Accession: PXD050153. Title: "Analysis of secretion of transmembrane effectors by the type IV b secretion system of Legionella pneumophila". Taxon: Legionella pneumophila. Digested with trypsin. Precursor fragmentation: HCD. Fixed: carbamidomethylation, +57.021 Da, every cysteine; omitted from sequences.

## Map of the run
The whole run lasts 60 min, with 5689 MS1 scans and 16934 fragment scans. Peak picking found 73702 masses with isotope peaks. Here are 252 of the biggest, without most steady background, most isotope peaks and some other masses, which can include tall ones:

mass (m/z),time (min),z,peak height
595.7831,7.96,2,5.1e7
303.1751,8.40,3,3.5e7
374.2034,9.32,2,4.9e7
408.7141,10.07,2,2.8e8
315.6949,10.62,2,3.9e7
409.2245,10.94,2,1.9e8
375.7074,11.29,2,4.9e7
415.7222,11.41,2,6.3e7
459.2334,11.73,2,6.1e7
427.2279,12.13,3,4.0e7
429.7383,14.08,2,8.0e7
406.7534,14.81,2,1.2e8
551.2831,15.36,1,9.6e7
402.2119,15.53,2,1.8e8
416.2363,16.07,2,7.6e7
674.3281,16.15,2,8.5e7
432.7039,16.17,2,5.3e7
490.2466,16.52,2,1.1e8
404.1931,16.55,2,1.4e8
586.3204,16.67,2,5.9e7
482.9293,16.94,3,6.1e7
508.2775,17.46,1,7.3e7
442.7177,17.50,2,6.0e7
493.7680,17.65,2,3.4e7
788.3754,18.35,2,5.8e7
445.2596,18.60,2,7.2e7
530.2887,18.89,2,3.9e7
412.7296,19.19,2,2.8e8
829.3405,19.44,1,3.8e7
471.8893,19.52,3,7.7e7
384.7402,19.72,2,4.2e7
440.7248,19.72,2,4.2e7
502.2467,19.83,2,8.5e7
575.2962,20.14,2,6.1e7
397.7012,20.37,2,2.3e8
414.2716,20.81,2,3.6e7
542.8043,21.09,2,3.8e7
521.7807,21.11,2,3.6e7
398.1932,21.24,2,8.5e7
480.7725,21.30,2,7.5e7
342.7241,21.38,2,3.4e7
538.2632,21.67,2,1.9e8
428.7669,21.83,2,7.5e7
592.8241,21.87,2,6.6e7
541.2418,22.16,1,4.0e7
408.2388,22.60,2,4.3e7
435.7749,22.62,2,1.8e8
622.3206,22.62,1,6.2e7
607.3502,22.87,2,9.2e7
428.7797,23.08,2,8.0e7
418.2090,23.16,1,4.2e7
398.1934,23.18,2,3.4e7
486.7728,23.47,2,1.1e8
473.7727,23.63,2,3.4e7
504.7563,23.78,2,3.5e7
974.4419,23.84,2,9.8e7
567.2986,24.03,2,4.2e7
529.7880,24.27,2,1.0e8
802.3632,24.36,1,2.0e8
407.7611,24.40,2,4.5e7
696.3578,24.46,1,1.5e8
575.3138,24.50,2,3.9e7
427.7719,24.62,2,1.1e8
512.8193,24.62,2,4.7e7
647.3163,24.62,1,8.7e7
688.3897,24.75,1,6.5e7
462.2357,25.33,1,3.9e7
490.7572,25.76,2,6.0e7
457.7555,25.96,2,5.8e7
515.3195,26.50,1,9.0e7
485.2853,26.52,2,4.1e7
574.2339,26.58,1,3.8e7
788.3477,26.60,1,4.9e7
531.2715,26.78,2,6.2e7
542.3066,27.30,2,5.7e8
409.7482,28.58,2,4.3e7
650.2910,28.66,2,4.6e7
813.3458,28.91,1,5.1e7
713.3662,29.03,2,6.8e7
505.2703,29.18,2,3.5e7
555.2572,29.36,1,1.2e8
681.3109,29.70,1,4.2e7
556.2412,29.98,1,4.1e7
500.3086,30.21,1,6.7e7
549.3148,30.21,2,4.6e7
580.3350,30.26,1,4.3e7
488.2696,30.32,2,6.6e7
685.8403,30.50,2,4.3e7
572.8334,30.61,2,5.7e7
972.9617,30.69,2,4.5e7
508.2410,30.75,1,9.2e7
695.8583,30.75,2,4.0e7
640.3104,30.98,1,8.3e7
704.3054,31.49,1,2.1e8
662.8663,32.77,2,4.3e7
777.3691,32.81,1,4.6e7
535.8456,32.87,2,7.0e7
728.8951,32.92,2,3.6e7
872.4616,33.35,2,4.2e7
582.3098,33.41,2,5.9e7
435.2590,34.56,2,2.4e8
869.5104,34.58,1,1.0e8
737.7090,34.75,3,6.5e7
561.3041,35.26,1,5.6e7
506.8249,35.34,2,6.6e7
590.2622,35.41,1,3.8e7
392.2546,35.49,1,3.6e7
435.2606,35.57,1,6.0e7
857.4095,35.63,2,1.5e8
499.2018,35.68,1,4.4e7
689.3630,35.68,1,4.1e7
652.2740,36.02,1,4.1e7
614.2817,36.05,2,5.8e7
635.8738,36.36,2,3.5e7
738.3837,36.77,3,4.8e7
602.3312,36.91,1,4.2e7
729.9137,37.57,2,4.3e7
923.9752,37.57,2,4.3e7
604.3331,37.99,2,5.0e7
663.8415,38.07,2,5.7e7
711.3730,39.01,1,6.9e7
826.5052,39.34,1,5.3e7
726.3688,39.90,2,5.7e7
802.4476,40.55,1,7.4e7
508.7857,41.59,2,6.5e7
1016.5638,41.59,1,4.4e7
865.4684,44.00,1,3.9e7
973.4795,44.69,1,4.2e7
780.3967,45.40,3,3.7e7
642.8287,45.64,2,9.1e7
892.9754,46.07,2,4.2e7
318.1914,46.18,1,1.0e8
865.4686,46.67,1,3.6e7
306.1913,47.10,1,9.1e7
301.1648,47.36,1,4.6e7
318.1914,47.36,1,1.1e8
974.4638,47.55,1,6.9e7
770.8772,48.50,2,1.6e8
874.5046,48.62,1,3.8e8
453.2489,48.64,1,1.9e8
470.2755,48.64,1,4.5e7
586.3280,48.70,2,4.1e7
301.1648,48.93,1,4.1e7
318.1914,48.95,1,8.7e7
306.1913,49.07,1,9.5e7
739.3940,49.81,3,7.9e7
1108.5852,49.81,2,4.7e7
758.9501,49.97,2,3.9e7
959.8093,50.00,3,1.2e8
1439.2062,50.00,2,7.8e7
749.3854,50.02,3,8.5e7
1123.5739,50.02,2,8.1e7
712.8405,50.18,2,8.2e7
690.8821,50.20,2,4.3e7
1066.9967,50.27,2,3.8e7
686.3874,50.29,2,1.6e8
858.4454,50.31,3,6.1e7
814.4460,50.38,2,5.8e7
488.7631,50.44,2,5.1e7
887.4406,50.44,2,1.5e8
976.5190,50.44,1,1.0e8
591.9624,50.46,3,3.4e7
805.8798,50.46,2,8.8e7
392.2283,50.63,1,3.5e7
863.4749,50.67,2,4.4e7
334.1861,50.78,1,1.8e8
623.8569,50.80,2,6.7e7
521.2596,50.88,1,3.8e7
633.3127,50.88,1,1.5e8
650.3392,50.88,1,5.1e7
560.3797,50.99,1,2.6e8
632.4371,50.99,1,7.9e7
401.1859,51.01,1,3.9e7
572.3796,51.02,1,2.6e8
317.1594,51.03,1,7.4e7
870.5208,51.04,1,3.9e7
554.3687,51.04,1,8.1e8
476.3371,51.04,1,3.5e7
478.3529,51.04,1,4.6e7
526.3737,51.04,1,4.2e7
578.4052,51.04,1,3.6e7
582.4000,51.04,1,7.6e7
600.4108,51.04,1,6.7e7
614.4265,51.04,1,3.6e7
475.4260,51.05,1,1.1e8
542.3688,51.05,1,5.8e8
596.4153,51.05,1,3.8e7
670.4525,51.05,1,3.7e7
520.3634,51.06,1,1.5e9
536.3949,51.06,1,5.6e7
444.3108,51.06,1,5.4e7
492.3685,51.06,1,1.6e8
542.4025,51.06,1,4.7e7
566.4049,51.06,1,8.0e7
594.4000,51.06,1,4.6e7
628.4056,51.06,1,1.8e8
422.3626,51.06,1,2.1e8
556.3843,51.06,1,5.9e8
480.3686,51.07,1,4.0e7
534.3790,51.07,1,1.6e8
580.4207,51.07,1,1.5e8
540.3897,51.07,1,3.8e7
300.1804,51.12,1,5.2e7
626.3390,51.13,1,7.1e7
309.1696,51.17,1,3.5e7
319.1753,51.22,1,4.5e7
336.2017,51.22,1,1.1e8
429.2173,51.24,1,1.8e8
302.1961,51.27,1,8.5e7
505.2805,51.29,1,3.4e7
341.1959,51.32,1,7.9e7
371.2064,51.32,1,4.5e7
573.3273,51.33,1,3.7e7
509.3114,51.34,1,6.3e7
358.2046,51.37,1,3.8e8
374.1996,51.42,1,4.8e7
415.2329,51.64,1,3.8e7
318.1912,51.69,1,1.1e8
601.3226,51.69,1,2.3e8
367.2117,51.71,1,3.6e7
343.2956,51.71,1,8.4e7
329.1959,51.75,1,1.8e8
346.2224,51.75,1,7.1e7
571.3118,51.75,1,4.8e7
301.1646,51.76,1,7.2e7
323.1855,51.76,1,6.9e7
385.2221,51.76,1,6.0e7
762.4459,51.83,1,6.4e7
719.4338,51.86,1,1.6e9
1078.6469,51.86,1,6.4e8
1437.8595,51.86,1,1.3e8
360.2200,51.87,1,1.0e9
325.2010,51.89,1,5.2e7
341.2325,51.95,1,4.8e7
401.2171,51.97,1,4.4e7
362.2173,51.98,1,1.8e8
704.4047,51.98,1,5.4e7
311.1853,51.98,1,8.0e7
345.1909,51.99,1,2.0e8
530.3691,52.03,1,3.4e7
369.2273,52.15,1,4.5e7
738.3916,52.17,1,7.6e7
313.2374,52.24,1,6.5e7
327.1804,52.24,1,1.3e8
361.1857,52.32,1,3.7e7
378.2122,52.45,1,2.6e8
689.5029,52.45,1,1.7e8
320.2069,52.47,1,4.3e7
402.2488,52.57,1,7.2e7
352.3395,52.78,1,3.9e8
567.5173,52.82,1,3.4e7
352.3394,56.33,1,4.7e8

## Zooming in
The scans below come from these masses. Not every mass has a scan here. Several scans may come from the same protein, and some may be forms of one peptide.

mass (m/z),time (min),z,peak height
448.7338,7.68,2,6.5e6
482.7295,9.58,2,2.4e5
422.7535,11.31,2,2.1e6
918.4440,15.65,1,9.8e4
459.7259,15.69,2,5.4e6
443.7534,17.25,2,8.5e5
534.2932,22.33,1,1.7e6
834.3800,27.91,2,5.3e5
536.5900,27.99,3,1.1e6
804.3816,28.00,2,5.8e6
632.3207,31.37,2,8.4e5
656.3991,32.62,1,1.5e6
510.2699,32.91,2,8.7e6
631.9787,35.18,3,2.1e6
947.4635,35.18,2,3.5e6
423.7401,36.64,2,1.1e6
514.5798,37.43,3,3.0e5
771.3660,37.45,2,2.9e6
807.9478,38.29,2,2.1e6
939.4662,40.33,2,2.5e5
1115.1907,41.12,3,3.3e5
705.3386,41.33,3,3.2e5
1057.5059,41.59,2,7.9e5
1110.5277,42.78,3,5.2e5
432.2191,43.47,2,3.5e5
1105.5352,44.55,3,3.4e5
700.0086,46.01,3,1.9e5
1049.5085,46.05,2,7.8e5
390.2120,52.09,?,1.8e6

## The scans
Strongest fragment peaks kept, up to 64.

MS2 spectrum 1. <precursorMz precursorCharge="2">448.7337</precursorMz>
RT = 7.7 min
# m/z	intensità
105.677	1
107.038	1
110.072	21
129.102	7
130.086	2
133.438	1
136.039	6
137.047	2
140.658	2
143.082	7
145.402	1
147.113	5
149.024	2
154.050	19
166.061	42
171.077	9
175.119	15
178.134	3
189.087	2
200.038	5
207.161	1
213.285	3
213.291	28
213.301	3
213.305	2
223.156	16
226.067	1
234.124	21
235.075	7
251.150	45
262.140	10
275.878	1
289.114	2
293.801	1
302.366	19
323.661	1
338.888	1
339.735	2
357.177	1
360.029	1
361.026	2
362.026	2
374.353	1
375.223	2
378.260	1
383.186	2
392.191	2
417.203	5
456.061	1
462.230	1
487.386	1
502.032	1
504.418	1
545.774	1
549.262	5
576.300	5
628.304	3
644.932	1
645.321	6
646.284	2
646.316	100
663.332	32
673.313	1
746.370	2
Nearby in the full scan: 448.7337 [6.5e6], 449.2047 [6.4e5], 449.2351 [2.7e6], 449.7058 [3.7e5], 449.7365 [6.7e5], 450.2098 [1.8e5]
Peaks accounted for: 646.32 y_6, 251.15 b_2, 110.07 immonium H, 223.16 a_2, 175.12 y_1, 171.08 int ST-H2O, 549.26 y_5, 628.30 y_6-H2O, 392.19 y_7 2+, 383.19 y_7-H2O 2+, 189.09 int ST, 323.66 y_6 2+, 462.23 y_4, 357.18 int PSTA
Ranking:
- IHPSTADR (98%)

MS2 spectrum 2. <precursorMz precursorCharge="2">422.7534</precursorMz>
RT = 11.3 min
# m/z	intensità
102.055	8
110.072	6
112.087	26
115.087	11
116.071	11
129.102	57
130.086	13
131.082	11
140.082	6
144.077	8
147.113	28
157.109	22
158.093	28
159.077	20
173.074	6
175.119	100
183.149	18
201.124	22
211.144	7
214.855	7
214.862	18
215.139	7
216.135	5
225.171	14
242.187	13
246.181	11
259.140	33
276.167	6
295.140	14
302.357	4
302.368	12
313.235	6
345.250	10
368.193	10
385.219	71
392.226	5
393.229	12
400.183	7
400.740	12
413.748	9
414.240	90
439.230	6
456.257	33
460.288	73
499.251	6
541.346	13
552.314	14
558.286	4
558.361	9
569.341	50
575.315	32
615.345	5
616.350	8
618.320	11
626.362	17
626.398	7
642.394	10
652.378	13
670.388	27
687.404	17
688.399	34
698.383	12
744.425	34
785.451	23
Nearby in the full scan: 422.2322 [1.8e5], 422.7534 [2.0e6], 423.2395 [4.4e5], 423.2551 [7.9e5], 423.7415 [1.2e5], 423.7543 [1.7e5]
Peaks accounted for: 175.12 y_1, 414.24 precursor-NH3 2+, 460.29 y_4, 385.22 b_3, 569.34 b_5, 688.40 y_6, 456.26 b_4, 259.14 y_2-NH3, 575.32 y_5, 158.09 y_1-NH3, 670.39 b_6, 112.09 immonium R-NH3, 157.11 y_1-H2O, 552.31 b_5-NH3, 652.38 b_6-H2O, 541.35 a_5, 368.19 b_3-NH3, 642.39 a_6, 413.75 precursor-H2O 2+, 215.14 int IT, 276.17 y_2, 439.23 b_4-NH3, 558.29 y_5-NH3
Ranking:
- RIDAITR (99%)

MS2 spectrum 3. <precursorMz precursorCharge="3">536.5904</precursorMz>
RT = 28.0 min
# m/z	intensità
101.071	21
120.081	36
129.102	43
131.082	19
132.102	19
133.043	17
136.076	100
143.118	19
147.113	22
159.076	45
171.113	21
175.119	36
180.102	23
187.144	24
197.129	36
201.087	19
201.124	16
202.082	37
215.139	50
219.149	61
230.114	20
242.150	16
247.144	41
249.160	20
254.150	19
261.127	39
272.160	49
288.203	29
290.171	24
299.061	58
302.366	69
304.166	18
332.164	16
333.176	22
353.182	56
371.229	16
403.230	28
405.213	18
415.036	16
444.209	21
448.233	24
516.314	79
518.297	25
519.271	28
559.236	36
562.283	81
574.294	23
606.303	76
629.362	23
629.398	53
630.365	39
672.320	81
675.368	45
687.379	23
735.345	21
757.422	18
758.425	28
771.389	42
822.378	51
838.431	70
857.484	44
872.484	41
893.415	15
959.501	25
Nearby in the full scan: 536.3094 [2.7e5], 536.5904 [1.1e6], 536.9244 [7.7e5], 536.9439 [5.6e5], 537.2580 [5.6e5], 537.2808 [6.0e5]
Peaks accounted for: 606.30 y_5, 353.18 b_3-H2O, 822.38 y_7, 215.14 a_2, 175.12 y_1, 288.20 y_2, 519.27 y_4, 448.23 y_3, 735.35 y_6, 101.07 immonium Q, 133.04 immonium C(cam), 893.42 y_8
Ranking:
- ELQLCAASESACIR (99%)

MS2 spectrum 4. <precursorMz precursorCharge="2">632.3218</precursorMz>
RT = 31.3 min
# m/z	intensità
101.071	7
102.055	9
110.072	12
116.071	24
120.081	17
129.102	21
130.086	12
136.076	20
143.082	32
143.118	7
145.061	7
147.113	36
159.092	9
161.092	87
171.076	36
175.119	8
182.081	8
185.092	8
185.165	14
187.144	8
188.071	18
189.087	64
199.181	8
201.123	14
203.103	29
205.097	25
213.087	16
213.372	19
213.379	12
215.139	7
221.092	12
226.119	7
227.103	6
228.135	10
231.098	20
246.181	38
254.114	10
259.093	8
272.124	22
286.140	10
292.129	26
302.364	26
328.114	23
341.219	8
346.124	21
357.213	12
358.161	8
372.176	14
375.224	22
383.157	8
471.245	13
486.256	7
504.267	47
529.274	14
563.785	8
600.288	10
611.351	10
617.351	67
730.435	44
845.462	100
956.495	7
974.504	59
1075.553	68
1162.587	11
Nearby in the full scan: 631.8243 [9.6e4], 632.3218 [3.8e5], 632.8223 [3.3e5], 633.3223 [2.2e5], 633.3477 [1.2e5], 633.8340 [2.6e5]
Peaks accounted for: 845.46 y_7, 161.09 a_2, 1075.55 y_9, 617.35 y_5, 189.09 b_2, 974.50 y_8, 504.27 y_4, 730.44 y_6, 246.18 y_2, 171.08 b_2-H2O, 147.11 y_1, 203.10 int TE-CO, 328.11 int TED-H2O, 375.22 y_3, 272.12 b_3-H2O, 129.10 y_1-H2O, 346.12 int TED, 231.10 int TE, 213.09 int TE-H2O, 529.27 y_9-H2O 2+, 372.18 int LEE, 471.25 int EDIL, 357.21 y_3-H2O, 130.09 y_1-NH3, 1162.59 y_10, 102.06 immonium E, 358.16 int EDI, 259.09 int EE, 956.50 y_8-H2O, 486.26 y_4-H2O
Ranking:
- TSTEDILEEVK (99%)

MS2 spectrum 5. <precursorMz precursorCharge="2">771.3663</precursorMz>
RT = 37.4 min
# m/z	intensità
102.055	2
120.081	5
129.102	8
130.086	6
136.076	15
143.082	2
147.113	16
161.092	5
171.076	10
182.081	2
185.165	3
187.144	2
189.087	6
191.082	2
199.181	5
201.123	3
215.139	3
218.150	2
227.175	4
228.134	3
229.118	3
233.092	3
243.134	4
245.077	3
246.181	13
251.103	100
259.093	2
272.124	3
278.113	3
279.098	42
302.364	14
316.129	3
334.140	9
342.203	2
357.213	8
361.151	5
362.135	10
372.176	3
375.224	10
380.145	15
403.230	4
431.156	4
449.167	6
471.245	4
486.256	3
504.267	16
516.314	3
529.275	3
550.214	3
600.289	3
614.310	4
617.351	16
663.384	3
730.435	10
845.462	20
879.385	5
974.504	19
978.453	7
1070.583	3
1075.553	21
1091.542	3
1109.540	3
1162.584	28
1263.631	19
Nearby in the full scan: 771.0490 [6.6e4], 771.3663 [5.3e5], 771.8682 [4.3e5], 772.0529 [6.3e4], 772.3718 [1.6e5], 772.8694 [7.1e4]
Relative to scan 4, the neutral mass is about 278.09 Da heavier. Shared peaks include scan 4's y_3, y_4, y_5, y_6, y_7, y_8, y_9 and y_10.
Peaks accounted for: 251.10 a_2, 279.10 b_2, 1162.58 y_10, 1075.55 y_9, 845.46 y_7, 1263.63 y_11, 974.50 y_8, 617.35 y_5, 504.27 y_4, 147.11 y_1, 380.15 b_3, 136.08 immonium Y, 246.18 y_2, 375.22 y_3, 730.44 y_6, 362.14 b_3-H2O, 171.08 int TS-H2O, 129.10 y_1-H2O, 357.21 y_3-H2O, 130.09 y_1-NH3, 449.17 b_4-H2O, 189.09 int TS, 161.09 int TS-CO, 199.18 int IL-CO, 227.18 int IL, 471.25 int EDIL, 243.13 int LE, 486.26 y_4-H2O, 372.18 int LEE, 215.14 int LE-CO, 229.12 int DI, 201.12 int DI-CO, 245.08 int ED, 529.28 y_9-H2O 2+, 550.21 b_5-H2O, 342.20 int DIL, 259.09 int EE, 102.06 immonium E
Ranking:
- DYTSTEDILEEVK (99%)

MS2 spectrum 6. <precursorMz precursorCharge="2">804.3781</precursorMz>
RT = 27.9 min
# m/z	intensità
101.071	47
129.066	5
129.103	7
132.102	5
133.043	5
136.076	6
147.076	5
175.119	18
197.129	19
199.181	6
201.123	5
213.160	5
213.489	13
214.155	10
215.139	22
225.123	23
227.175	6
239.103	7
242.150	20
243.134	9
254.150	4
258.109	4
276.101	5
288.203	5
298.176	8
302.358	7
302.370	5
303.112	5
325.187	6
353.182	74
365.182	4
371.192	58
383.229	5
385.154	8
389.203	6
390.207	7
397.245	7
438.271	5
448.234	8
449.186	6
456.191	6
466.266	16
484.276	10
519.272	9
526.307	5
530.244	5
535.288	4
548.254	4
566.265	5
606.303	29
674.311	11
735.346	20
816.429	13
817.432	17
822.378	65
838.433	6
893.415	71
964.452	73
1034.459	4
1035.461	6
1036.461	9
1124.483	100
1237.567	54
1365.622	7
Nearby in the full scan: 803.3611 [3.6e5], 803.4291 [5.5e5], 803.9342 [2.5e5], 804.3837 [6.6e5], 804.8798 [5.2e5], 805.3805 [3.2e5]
Same neutral mass as scan 3, at another charge and at about the same time. Shared peaks include scan 3's y_1, y_2, y_3, y_4, y_5, y_6, y_7 and y_8.
Peaks accounted for: 1124.48 y_10, 353.18 b_3-H2O, 964.45 y_9, 893.42 y_8, 822.38 y_7, 371.19 b_3, 1237.57 y_11, 101.07 immonium Q, 606.30 y_5, 225.12 b_2-H2O, 215.14 a_2, 735.35 y_6, 242.15 int LQ, 175.12 y_1, 466.27 b_4-H2O, 674.31 y_12-H2O 2+, 484.28 b_4, 214.16 int LQ-CO, 243.13 b_2, 519.27 y_4, 448.23 y_3, 1365.62 y_12, 133.04 immonium C(cam), 303.11 int CAA, 288.20 y_2
Ranking:
- ELQLCAASESACIR (99%)

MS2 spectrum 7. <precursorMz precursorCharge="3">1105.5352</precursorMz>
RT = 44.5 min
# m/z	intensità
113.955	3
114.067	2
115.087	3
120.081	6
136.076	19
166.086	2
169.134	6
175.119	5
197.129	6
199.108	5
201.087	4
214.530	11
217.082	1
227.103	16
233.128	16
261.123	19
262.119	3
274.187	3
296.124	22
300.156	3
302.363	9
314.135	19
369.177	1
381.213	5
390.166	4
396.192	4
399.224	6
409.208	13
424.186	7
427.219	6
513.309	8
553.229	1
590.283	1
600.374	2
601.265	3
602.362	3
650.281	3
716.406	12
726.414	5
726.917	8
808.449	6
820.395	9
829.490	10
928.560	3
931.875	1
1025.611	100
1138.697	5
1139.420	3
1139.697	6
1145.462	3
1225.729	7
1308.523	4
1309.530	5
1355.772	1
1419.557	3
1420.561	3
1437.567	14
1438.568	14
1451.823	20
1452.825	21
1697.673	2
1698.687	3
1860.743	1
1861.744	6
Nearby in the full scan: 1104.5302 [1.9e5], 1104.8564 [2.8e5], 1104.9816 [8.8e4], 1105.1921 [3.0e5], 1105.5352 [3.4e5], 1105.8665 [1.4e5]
Peaks accounted for: 1025.61 y_9, 296.12 int PES-H2O, 1452.83 y_13 isotope, 1451.82 y_13, 314.14 int PES, 136.08 immonium Y, 261.12 int PY, 227.10 int EP, 233.13 int PY-CO, 1438.57 b_12 isotope, 1437.57 b_12, 716.41 y_6, 829.49 y_7, 513.31 y_9 2+, 726.92 y_13 2+ isotope, 424.19 int PYY, 1225.73 y_11, 1861.74 b_15 isotope, 169.13 int PV-CO, 197.13 int PV, 427.22 int PESL, 1139.70 y_10 isotope, 175.12 y_1, 726.41 y_13 2+, 199.11 int EP-CO, 1309.53 b_11 isotope, 1138.70 y_10, 201.09 b_2, 390.17 int YEP, 1308.52 b_11, 928.56 y_8, 300.16 b_3, 1420.56 b_12-H2O isotope, 602.36 y_5, 1419.56 b_12-H2O, 274.19 y_2, 650.28 int PYYPE, 1145.46 b_10, 601.27 b_6-H2O, 1698.69 b_14 isotope, 1697.67 b_14, 217.08 int ES, 369.18 b_4-H2O, 553.23 int YEPY, 1860.74 b_15
Ranking:
- EAVSMTMEHEYEPYYPESLPVINQSLVR selected as M+3 (99%)

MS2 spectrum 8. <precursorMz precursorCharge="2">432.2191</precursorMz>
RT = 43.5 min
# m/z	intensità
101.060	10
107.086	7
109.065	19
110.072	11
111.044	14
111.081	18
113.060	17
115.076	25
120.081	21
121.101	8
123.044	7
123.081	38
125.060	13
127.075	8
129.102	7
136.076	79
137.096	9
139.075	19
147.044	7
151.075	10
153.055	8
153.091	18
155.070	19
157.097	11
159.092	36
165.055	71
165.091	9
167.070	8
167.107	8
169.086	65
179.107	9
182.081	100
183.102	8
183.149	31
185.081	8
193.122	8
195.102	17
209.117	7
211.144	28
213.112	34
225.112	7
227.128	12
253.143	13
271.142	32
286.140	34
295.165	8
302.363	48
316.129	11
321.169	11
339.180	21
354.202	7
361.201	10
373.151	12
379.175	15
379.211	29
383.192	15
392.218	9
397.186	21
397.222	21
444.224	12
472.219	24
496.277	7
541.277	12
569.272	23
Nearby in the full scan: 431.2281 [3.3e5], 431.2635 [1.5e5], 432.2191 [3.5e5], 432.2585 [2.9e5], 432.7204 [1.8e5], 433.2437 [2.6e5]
Peaks accounted for: 182.08 y_1, 136.08 immonium Y, 159.09 immonium W, 286.14 b_3, 472.22 b_4, 569.27 b_5, 397.22 int WPL, 444.22 a_4, 373.15 int GEW, 541.28 a_5, 157.10 b_2, 392.22 y_3, 295.17 y_2, 129.10 a_2
Ranking:
- VGEWPLY (95%)

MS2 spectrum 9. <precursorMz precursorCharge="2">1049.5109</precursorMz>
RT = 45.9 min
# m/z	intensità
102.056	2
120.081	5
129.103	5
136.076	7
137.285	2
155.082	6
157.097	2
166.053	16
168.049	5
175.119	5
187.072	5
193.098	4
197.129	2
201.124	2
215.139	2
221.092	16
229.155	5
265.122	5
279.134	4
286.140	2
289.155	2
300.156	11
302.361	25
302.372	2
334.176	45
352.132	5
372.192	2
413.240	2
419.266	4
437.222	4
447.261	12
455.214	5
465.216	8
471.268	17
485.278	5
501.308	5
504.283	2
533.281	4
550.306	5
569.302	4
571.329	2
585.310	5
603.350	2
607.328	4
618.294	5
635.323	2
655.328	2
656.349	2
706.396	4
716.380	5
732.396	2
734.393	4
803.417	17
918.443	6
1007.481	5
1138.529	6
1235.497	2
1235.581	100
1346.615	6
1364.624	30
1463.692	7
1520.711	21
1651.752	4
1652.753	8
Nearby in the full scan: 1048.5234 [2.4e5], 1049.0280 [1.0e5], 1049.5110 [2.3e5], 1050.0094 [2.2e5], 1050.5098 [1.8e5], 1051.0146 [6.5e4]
Peaks accounted for: 1235.58 y_12, 334.18 b_3, 1364.62 y_13, 1520.71 y_15, 471.27 y_5, 803.42 y_8, 221.09 b_2, 447.26 b_4, 136.08 immonium Y, 1463.69 y_14, 918.44 y_9, 155.08 int PG, 1346.62 y_13-H2O, 1138.53 y_11, 175.12 y_1, 129.10 int GV-CO, 120.08 immonium F, 716.38 b_7-H2O, 585.31 y_6, 618.29 y_12 2+, 706.40 a_7, 734.39 b_7, 193.10 a_2, 607.33 a_6, 1651.75 y_16, 419.27 a_4, 635.32 b_6, 286.14 int GVE, 102.06 immonium E, 157.10 int GV, 656.35 y_7
Ranking:
- GYLLMGVEPGYDFANPAGAR (99%)

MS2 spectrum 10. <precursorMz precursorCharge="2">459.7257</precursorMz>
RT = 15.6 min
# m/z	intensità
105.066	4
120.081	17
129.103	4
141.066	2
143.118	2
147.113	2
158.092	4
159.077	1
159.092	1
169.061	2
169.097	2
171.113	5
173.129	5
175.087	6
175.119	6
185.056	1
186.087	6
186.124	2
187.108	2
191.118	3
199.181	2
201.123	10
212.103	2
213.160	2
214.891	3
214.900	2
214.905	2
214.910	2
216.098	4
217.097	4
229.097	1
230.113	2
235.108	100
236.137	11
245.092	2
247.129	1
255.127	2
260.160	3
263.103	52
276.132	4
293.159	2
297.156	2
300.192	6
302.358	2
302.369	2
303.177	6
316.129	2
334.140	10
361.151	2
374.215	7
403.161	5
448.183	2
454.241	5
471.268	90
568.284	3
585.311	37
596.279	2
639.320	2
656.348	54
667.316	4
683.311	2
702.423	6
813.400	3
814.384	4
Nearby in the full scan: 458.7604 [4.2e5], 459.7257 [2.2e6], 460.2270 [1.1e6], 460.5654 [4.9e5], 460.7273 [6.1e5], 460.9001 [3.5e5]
Against scan 9, this peptide measures about 1179.57 Da lighter. The peaks in common include scan 9's y_1, y_5, y_6 and y_7.
Peaks accounted for: 235.11 a_2, 471.27 y_5, 656.35 y_7, 263.10 b_2, 585.31 y_6, 120.08 immonium F, 236.14 y_5 2+, 334.14 b_3, 374.22 y_4, 175.12 y_1, 303.18 y_3, 186.09 int AN, 454.24 y_5-NH3, 158.09 y_1-NH3, 568.28 y_6-NH3, 316.13 b_3-H2O, 448.18 b_4, 293.16 y_6 2+, 297.16 int PAGA, 169.10 int PA, 212.10 int NP, 639.32 y_7-NH3, 245.09 b_2-H2O
Ranking:
- DFANPAGAR (99%)

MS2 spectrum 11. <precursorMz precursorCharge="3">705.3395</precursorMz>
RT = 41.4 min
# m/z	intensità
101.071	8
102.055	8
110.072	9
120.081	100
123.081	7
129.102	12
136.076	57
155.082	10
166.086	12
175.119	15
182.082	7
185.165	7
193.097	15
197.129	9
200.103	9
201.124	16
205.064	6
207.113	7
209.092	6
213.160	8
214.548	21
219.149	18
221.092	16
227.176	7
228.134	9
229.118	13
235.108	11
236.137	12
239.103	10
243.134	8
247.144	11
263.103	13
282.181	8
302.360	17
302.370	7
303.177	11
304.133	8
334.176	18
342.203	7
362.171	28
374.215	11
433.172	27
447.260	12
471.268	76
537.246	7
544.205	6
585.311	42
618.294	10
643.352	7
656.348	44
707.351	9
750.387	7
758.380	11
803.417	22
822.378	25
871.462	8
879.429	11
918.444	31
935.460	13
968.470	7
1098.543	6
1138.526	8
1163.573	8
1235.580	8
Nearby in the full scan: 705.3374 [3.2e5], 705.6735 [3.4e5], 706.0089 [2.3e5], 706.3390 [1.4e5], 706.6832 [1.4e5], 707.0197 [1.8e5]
Compared with scan 9, this peptide measures about 15.99 Da heavier. Recurring here: that scan's y_5, y_6, y_7, y_8, y_9, y_11, y_12 and y_12 2+. Shifted by that mass: that scan's b_7 to 750.39.
Peaks accounted for: 120.08 immonium F, 471.27 y_5, 136.08 immonium Y, 656.35 y_7, 585.31 y_6, 918.44 y_9, 433.17 int M(ox)GVE, 803.42 y_8, 334.18 b_3, 201.12 int VE-CO, 221.09 b_2, 175.12 y_1, 193.10 a_2, 229.12 int VE, 263.10 int DF, 447.26 b_4, 236.14 y_5 2+, 374.22 y_4, 879.43 b_8, 235.11 int DF-CO, 303.18 y_3, 618.29 y_12 2+, 155.08 int PG, 200.10 int AGA, 1235.58 y_12, 304.13 int M(ox)GV, 102.06 immonium E, 1138.53 y_11, 750.39 b_7, 227.18 int LL, 205.06 int M(ox)G
Ranking:
- GYLLM(ox)GVEPGYDFANPAGAR (99%)

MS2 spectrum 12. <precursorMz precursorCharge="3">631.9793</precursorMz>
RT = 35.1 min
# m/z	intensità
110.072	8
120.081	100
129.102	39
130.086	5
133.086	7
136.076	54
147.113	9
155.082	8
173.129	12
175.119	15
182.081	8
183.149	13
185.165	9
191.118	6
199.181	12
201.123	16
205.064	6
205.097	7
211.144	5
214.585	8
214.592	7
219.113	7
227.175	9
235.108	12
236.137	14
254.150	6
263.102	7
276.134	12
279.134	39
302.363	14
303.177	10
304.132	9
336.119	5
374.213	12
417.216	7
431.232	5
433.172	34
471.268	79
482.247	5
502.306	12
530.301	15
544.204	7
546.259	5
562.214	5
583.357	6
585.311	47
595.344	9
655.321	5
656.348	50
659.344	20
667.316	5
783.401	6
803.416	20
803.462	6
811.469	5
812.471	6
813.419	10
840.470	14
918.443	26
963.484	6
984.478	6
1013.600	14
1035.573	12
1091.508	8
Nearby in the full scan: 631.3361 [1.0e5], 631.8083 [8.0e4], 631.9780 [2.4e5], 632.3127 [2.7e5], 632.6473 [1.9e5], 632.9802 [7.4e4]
Relative to scan 11, the neutral mass is about 220.08 Da lighter. Recurring here: that scan's y_1, y_3, y_5, y_5 2+, y_6, y_7, y_8 and y_9. Moved by the same mass: that scan's b_4 to 227.18 (b_2 here), b_7 to 530.30 (b_5 here), b_8 to 659.34 (b_6 here).
Peaks accounted for: 120.08 immonium F, 471.27 y_5, 136.08 immonium Y, 656.35 y_7, 585.31 y_6, 433.17 int M(ox)GVE, 918.44 y_9, 659.34 b_6, 803.42 y_8, 175.12 y_1, 530.30 b_5, 236.14 y_5 2+, 374.21 b_3, 199.18 a_2, 235.11 int DF-CO, 502.31 a_5, 303.18 y_3, 813.42 b_8, 304.13 int M(ox)GV, 595.34 b_6-CH4SO, 227.18 b_2, 1091.51 b_10, 155.08 int PG, 219.11 int FA, 263.10 int DF, 417.22 int LM(ox)GV, 205.06 int M(ox)G, 191.12 int FA-CO, 431.23 b_4, 336.12 int GYD
Ranking:
- LLM(ox)GVEPGYDFANPAGAR (99%)

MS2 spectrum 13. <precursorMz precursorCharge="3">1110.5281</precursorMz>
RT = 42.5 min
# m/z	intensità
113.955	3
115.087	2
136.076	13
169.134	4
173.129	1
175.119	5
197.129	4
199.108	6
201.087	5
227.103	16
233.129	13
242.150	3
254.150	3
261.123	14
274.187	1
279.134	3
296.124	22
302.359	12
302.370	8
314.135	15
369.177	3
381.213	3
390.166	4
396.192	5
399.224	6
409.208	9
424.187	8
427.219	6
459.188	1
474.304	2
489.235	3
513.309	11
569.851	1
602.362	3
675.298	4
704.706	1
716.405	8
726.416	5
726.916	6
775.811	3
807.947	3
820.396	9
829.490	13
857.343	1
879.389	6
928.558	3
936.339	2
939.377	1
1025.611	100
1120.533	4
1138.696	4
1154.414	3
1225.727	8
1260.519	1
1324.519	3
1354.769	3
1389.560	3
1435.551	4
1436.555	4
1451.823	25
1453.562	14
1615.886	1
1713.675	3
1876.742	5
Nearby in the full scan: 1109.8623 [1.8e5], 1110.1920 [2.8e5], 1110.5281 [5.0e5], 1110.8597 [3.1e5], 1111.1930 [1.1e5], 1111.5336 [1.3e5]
Peaks accounted for: 1025.61 y_9, 1451.82 y_13, 296.12 int PES-H2O, 227.10 int EP, 314.14 int PES, 261.12 int PY, 1453.56 b_12, 829.49 y_7, 233.13 int PY-CO, 136.08 immonium Y, 513.31 y_9 2+, 424.19 int PYY, 1225.73 y_11, 716.41 y_6, 427.22 int PESL, 726.92 y_13 2+ isotope, 199.11 int EP-CO, 1876.74 b_15, 175.12 y_1, 201.09 b_2, 726.42 y_13 2+, 1138.70 y_10, 1436.56 b_12-H2O isotope, 1435.55 b_12-H2O, 169.13 int PV-CO, 390.17 int YEP, 197.13 int PV, 807.95 y_14 2+, 1354.77 y_12, 1324.52 b_11, 369.18 b_4-H2O, 1389.56 b_12-CH4SO, 928.56 y_8, 1713.68 b_14, 602.36 y_5, 775.81 b_13 2+, 474.30 y_4, 274.19 y_2, 857.34 b_14 2+, 569.85 y_10 2+, 1260.52 b_11-CH4SO
Ranking:
- EAVSM(ox)TMEHEYEPYYPESLPVINQSLVR selected as M+2 (50%)
- EAVSMTM(ox)EHEYEPYYPESLPVINQSLVR selected as M+2 (45%)
These differ only in where the modification sits.

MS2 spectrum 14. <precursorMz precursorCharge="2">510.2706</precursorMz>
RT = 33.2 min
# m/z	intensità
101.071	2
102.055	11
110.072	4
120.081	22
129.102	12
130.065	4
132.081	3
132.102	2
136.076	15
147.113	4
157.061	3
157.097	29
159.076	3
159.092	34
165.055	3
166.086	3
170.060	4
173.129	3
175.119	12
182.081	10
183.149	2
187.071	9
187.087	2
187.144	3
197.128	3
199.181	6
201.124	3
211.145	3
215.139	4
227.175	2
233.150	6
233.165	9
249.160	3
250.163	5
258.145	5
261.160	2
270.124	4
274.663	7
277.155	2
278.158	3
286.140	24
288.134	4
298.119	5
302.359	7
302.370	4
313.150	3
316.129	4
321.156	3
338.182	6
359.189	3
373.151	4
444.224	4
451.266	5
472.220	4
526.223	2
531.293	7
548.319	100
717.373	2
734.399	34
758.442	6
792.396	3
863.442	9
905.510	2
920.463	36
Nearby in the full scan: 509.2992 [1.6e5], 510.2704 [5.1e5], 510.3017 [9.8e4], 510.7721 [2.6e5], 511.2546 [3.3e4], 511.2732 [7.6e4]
Compared with scan 8, the neutral mass is about 156.10 Da heavier. The peaks in common include scan 8's b_2, b_3 and b_4. Moved by the same mass: that scan's y_1 to 338.18 (y_2 here), y_2 to 451.27 (y_3 here), y_3 to 548.32 (y_4 here).
Peaks accounted for: 548.32 y_4, 920.46 y_7, 734.40 y_5, 159.09 immonium W, 157.10 b_2, 286.14 b_3, 136.08 immonium Y, 175.12 y_1, 129.10 a_2, 102.06 immonium E, 863.44 y_6, 187.07 int GE, 274.66 y_4 2+, 531.29 y_4-NH3, 338.18 y_2, 258.15 a_3, 451.27 y_3, 298.12 int EW-H2O, 444.22 a_4, 373.15 int GEW, 472.22 b_4, 288.13 int EW-CO, 316.13 int EW, 359.19 y_5-NH3 2+, 211.15 int PL, 249.16 int LY-CO, 321.16 y_2-NH3, 159.08 int GE-CO, 183.15 int PL-CO, 277.16 int LY, 717.37 y_5-NH3
Ranking:
- VGEWPLYR (99%)

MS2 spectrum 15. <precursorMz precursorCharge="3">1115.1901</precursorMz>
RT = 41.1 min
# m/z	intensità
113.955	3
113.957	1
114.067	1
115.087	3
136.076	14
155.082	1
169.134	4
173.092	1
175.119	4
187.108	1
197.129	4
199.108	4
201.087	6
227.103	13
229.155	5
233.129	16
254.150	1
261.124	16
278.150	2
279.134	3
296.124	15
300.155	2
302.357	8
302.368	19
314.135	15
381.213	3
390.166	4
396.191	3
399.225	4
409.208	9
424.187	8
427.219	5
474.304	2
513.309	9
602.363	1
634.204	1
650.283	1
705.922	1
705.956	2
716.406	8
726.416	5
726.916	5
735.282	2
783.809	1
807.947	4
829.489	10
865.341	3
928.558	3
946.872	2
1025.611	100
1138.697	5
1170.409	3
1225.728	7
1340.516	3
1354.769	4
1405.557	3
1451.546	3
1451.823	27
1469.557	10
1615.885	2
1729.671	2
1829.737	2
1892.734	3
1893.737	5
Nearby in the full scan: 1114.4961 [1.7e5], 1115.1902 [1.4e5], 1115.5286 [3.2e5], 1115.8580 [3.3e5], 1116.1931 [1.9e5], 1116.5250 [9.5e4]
Peaks accounted for: 1025.61 y_9, 1451.82 y_13, 261.12 int PY, 233.13 int PY-CO, 296.12 int PES-H2O, 314.14 int PES, 136.08 immonium Y, 227.10 int EP, 1469.56 b_12, 829.49 y_7, 513.31 y_9 2+, 424.19 int PYY, 716.41 y_6, 1225.73 y_11, 201.09 b_2, 1138.70 y_10, 427.22 int PESL, 1893.74 b_15 isotope, 726.92 y_13 2+ isotope, 726.42 y_13 2+, 390.17 int YEP, 169.13 int PV-CO, 199.11 int EP-CO, 197.13 int PV, 175.12 y_1, 807.95 y_14 2+, 1354.77 y_12, 928.56 y_8, 1405.56 b_12-CH4SO, 1892.73 b_15, 865.34 b_14 2+, 1340.52 b_11, 1451.55 b_12-H2O, 474.30 y_4, 1729.67 b_14, 946.87 b_15 2+, 300.16 b_3, 735.28 b_12 2+, 602.36 y_5, 650.28 int PYYPE, 173.09 a_2, 783.81 b_13 2+, 187.11 int VS
Ranking:
- EAVSM(ox)TM(ox)EHEYEPYYPESLPVINQSLVR (99%)

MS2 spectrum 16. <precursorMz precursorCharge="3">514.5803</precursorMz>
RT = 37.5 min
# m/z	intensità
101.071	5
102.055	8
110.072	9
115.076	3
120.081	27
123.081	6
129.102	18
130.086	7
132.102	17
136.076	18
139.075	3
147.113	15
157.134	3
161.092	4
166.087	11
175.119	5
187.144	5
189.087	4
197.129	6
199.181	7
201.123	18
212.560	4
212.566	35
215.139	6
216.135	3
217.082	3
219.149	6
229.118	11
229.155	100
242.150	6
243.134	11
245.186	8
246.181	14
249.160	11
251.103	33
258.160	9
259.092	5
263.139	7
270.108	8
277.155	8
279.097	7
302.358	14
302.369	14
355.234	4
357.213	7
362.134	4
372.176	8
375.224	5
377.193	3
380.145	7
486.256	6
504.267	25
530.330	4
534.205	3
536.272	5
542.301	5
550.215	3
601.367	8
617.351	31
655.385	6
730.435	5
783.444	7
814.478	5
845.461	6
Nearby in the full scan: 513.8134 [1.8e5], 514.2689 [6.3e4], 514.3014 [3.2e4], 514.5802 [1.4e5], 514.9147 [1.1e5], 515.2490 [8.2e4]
Same neutral mass as scan 5, at another charge and at about the same time. The peaks in common include that scan's b_3, y_1, y_2, y_3, y_4, y_5, y_6 and y_7.
Peaks accounted for: 229.16 y_2-NH3, 251.10 a_2, 617.35 y_5, 504.27 y_4, 129.10 y_1-H2O, 136.08 immonium Y, 201.12 int DI-CO, 147.11 y_1, 246.18 y_2, 229.12 int DI, 243.13 int LE, 102.06 immonium E, 372.18 int LEE, 279.10 b_2, 380.15 b_3, 357.21 y_3-H2O, 130.09 y_1-NH3, 215.14 int LE-CO, 845.46 y_7, 486.26 y_4-H2O, 375.22 y_3, 259.09 int EE, 730.44 y_6, 161.09 int TS-CO, 189.09 int TS, 362.13 b_3-H2O, 550.22 b_5-H2O
Ranking:
- DYTSTEDILEEVK (99%)

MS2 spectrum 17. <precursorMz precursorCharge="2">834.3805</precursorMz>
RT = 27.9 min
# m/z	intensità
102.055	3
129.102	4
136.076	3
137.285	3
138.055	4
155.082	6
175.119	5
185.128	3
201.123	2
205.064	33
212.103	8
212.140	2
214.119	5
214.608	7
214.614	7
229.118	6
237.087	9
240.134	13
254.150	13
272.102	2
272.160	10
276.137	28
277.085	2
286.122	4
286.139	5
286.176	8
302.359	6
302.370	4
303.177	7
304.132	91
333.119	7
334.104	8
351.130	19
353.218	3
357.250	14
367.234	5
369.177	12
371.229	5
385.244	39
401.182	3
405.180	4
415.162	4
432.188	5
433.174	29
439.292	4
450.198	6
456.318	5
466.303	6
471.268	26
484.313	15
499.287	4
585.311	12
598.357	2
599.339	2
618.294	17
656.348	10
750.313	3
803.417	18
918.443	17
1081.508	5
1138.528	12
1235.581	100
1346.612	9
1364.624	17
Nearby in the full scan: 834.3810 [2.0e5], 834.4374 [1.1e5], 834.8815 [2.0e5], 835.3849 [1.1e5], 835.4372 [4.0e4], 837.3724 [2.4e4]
Compared with scan 12, this peptide measures about 226.17 Da lighter. Shared peaks include scan 12's y_1, y_3, y_5, y_6, y_7, y_8 and y_9. Moved by the same mass: scan 12's b_4 to 205.06 (b_2 here), b_5 to 304.13 (b_3 here), b_6 to 433.17 (b_4 here).
Peaks accounted for: 1235.58 y_12, 304.13 b_3, 205.06 b_2, 433.17 b_4, 276.14 a_3, 471.27 y_5, 803.42 y_8, 918.44 y_9, 1364.62 y_13, 618.29 y_12 2+, 240.13 b_3-CH4SO, 1138.53 y_11, 369.18 b_4-CH4SO, 585.31 y_6, 656.35 y_7, 1346.61 y_13-H2O, 212.10 int NP, 303.18 y_3, 229.12 int VE, 155.08 int PG, 286.14 int GVE, 1081.51 y_10, 175.12 y_1, 405.18 a_4, 286.12 b_3-H2O, 415.16 b_4-H2O, 136.08 immonium Y, 750.31 b_7, 102.06 immonium E, 201.12 int VE-CO
Ranking:
- M(ox)GVEPGYDFANPAGAR (99%)

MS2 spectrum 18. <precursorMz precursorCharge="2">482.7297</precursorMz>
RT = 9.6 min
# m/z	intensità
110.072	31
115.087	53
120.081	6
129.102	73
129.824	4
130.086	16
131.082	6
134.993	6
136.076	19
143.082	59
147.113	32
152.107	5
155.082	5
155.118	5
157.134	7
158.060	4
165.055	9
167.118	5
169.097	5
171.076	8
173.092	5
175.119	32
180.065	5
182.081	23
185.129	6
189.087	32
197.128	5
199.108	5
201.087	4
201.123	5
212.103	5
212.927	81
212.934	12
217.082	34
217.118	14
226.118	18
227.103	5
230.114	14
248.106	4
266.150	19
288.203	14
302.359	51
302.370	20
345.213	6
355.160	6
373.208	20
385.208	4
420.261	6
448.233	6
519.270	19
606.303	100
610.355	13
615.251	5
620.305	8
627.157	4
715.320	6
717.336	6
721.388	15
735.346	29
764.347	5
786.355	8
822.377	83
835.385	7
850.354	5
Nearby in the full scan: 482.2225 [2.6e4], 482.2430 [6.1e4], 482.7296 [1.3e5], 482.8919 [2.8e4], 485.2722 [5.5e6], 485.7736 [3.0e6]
Relative to scan 6, this peptide measures about 643.30 Da lighter. Recurring here: scan 6's y_1, y_2, y_3, y_4, y_5, y_6 and y_7.
Peaks accounted for: 606.30 y_5, 822.38 y_7, 143.08 b_2, 115.09 a_2, 175.12 y_1, 735.35 y_6, 519.27 y_4, 288.20 y_2, 230.11 b_3, 448.23 y_3, 717.34 y_6-H2O, 212.10 b_3-H2O
Ranking:
- AASESACIR (99%)

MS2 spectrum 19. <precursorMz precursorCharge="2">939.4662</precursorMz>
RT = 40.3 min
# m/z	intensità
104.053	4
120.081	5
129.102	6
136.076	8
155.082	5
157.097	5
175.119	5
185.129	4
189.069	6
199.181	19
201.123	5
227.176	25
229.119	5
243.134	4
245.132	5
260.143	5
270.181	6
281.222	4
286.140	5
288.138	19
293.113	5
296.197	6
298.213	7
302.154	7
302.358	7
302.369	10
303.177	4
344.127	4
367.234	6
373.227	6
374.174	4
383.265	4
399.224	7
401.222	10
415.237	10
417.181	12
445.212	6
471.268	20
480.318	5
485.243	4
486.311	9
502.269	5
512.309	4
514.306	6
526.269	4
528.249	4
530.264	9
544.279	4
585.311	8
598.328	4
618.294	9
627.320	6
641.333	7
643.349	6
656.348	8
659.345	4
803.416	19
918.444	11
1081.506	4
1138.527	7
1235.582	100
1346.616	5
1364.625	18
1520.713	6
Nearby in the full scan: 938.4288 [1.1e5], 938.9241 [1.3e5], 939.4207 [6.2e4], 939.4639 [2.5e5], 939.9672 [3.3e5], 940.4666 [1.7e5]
Compared with scan 12, the neutral mass is about 16.00 Da lighter. Recurring here: that scan's b_2, y_1, y_3, y_5, y_6, y_7, y_8 and y_9. Shifted by that mass: scan 12's b_4 to 415.24, b_5 to 514.31, b_6 to 643.35.
Peaks accounted for: 1235.58 y_12, 227.18 b_2, 471.27 y_5, 288.14 int MGV, 803.42 y_8, 199.18 a_2, 1364.63 y_13, 417.18 int MGVE, 918.44 y_9, 401.22 int LMGV, 415.24 b_4, 486.31 a_5, 618.29 y_12 2+, 656.35 y_7, 585.31 y_6, 136.08 immonium Y, 302.15 int LMG, 1138.53 y_11, 1520.71 y_15, 189.07 int MG, 643.35 b_6, 514.31 b_5, 129.10 int GV-CO, 155.08 int PG, 120.08 immonium F, 201.12 int VE-CO, 157.10 int GV, 1346.62 y_13-H2O, 229.12 int VE, 245.13 int LM, 286.14 int GVE, 175.12 y_1, 104.05 immonium M, 1081.51 y_10, 303.18 y_3
Ranking:
- LLMGVEPGYDFANPAGAR (99%)

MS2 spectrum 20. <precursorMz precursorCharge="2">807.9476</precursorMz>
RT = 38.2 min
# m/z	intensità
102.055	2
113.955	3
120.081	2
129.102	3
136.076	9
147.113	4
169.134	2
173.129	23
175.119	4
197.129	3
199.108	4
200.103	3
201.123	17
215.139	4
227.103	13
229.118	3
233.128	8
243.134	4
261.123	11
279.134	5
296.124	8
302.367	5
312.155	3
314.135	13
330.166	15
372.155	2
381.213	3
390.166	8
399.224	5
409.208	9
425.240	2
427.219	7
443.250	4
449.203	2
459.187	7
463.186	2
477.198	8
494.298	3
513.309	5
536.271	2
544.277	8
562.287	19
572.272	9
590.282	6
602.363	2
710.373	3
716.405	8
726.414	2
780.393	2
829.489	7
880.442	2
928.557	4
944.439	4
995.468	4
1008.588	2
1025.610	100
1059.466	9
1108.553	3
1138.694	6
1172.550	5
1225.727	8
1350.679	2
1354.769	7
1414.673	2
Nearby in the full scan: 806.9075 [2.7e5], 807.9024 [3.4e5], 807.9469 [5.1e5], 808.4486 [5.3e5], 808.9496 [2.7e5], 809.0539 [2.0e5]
Relative to scan 15, this peptide measures about 1728.67 Da lighter. Recurring here: that scan's y_7, y_8, y_9, y_9 2+, y_10, y_11, y_12 and y_13 2+.
Peaks accounted for: 1025.61 y_9, 173.13 int SL-CO, 562.29 a_5, 201.12 int SL, 330.17 int ESL, 227.10 int PE, 314.14 int PES, 261.12 b_2, 572.27 b_5-H2O, 136.08 immonium Y, 233.13 a_2, 1225.73 y_11, 296.12 int PES-H2O, 477.20 b_4, 390.17 b_3, 716.41 y_6, 459.19 b_4-H2O, 829.49 y_7, 427.22 int PESL, 1354.77 y_12, 590.28 b_5, 1138.69 y_10, 513.31 y_9 2+, 175.12 y_1, 928.56 y_8, 199.11 int PE-CO, 197.13 int PV, 312.16 int ESL-H2O, 726.41 y_13 2+, 169.13 int PV-CO, 1008.59 y_9-NH3, 102.06 immonium E, 449.20 a_4, 372.16 b_3-H2O, 602.36 y_5
Ranking:
- YPESLPVINQSLVR (99%)

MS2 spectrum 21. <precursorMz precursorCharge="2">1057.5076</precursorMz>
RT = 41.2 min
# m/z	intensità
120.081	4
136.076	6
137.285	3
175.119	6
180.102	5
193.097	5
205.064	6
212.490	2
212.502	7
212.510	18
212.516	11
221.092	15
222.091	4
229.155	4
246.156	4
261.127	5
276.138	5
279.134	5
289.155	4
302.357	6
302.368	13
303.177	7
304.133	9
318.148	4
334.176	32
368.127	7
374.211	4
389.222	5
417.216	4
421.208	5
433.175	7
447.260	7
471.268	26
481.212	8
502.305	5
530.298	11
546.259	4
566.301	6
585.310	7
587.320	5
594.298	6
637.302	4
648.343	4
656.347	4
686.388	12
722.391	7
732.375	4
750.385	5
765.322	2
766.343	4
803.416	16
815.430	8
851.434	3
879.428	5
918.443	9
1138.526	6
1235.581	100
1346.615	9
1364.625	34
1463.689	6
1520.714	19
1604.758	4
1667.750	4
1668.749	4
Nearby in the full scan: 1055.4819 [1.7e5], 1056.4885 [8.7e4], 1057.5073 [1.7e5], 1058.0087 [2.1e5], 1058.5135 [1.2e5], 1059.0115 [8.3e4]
Same neutral mass as scan 11, in a different charge state and at about the same time. Shared peaks include scan 11's y_4, y_5, y_6, y_7, y_8, y_9, y_11 and y_12.
Peaks accounted for: 1235.58 y_12, 1364.63 y_13, 334.18 b_3, 471.27 y_5, 1520.71 y_15, 803.42 y_8, 221.09 b_2, 686.39 b_7-CH4SO, 530.30 b_5-CH4SO, 1346.62 y_13-H2O, 918.44 y_9, 304.13 int M(ox)GV, 815.43 b_8-CH4SO, 447.26 b_4, 585.31 y_6, 433.18 int M(ox)GVE, 303.18 y_3, 722.39 a_7, 205.06 int M(ox)G, 594.30 b_5, 1138.53 y_11, 175.12 y_1, 566.30 a_5, 136.08 immonium Y, 1463.69 y_14, 750.39 b_7, 879.43 b_8, 193.10 a_2, 587.32 b_6-CH4SO, 261.13 int LM(ox), 318.15 int LM(ox)G, 1668.75 y_16 isotope, 417.22 int LM(ox)GV, 732.38 b_7-H2O, 120.08 immonium F, 656.35 y_7, 246.16 y_2, 1667.75 y_16, 374.21 y_4, 851.43 a_8
Ranking:
- GYLLM(ox)GVEPGYDFANPAGAR (99%)

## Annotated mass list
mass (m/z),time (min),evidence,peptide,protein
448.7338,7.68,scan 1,IHPSTADR,NADH-quinone oxidoreductase (A0AAN5PEI8)
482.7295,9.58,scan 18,AASESACIR,NADH-quinone oxidoreductase (A0AAN5PEI8)
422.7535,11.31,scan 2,RIDAITR,NADH-quinone oxidoreductase (A0AAN5PEI8)
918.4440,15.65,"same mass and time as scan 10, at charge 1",DFANPAGAR,NADH-quinone oxidoreductase (A0AAN5PEI8)
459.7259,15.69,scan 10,DFANPAGAR,NADH-quinone oxidoreductase (A0AAN5PEI8)
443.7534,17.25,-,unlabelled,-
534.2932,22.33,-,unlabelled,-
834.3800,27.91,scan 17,M(ox)GVEPGYDFANPAGAR,NADH-quinone oxidoreductase (A0AAN5PEI8)
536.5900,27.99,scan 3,ELQLCAASESACIR,NADH-quinone oxidoreductase (A0AAN5PEI8)
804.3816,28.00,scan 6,ELQLCAASESACIR,NADH-quinone oxidoreductase (A0AAN5PEI8)
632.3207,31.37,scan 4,TSTEDILEEVK,NADH-quinone oxidoreductase (A0AAN5PEI8)
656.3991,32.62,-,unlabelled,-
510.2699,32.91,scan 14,VGEWPLYR,NADH-quinone oxidoreductase (A0AAN5PEI8)
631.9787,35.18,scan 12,LLM(ox)GVEPGYDFANPAGAR,NADH-quinone oxidoreductase (A0AAN5PEI8)
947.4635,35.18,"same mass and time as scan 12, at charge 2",LLM(ox)GVEPGYDFANPAGAR,NADH-quinone oxidoreductase (A0AAN5PEI8)
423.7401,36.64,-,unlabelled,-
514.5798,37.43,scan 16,DYTSTEDILEEVK,NADH-quinone oxidoreductase (A0AAN5PEI8)
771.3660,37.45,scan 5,DYTSTEDILEEVK,NADH-quinone oxidoreductase (A0AAN5PEI8)
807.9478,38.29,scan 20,YPESLPVINQSLVR,NADH-quinone oxidoreductase (A0AAN5PEI8)
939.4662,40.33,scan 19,LLMGVEPGYDFANPAGAR,NADH-quinone oxidoreductase (A0AAN5PEI8)
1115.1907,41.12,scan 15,EAVSM(ox)TM(ox)EHEYEPYYPESLPVINQSLVR,NADH-quinone oxidoreductase (A0AAN5PEI8)
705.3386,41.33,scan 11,GYLLM(ox)GVEPGYDFANPAGAR,NADH-quinone oxidoreductase (A0AAN5PEI8)
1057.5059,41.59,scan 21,GYLLM(ox)GVEPGYDFANPAGAR,NADH-quinone oxidoreductase (A0AAN5PEI8)
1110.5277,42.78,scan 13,EAVSM(ox)TMEHEYEPYYPESLPVINQSLVR selected as M+2 (site uncertain),NADH-quinone oxidoreductase (A0AAN5PEI8)
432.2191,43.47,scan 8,VGEWPLY,NADH-quinone oxidoreductase (A0AAN5PEI8)
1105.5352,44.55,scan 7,EAVSMTMEHEYEPYYPESLPVINQSLVR selected as M+3,NADH-quinone oxidoreductase (A0AAN5PEI8)
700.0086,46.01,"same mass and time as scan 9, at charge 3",GYLLMGVEPGYDFANPAGAR,NADH-quinone oxidoreductase (A0AAN5PEI8)
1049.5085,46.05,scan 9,GYLLMGVEPGYDFANPAGAR,NADH-quinone oxidoreductase (A0AAN5PEI8)
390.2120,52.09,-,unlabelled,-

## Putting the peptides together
- Scans 1, 2, 3, 4, 5, 6, 7, 8, 9, 10, 11, 12, 13, 14, 15, 16, 17, 18, 19, 20 and 21: 14 peptides of NADH-quinone oxidoreductase (JBJ86_04390, A0AAN5PEI8). These scans cover residues 551-570, 650-704 and 708-729 of its 783 residues.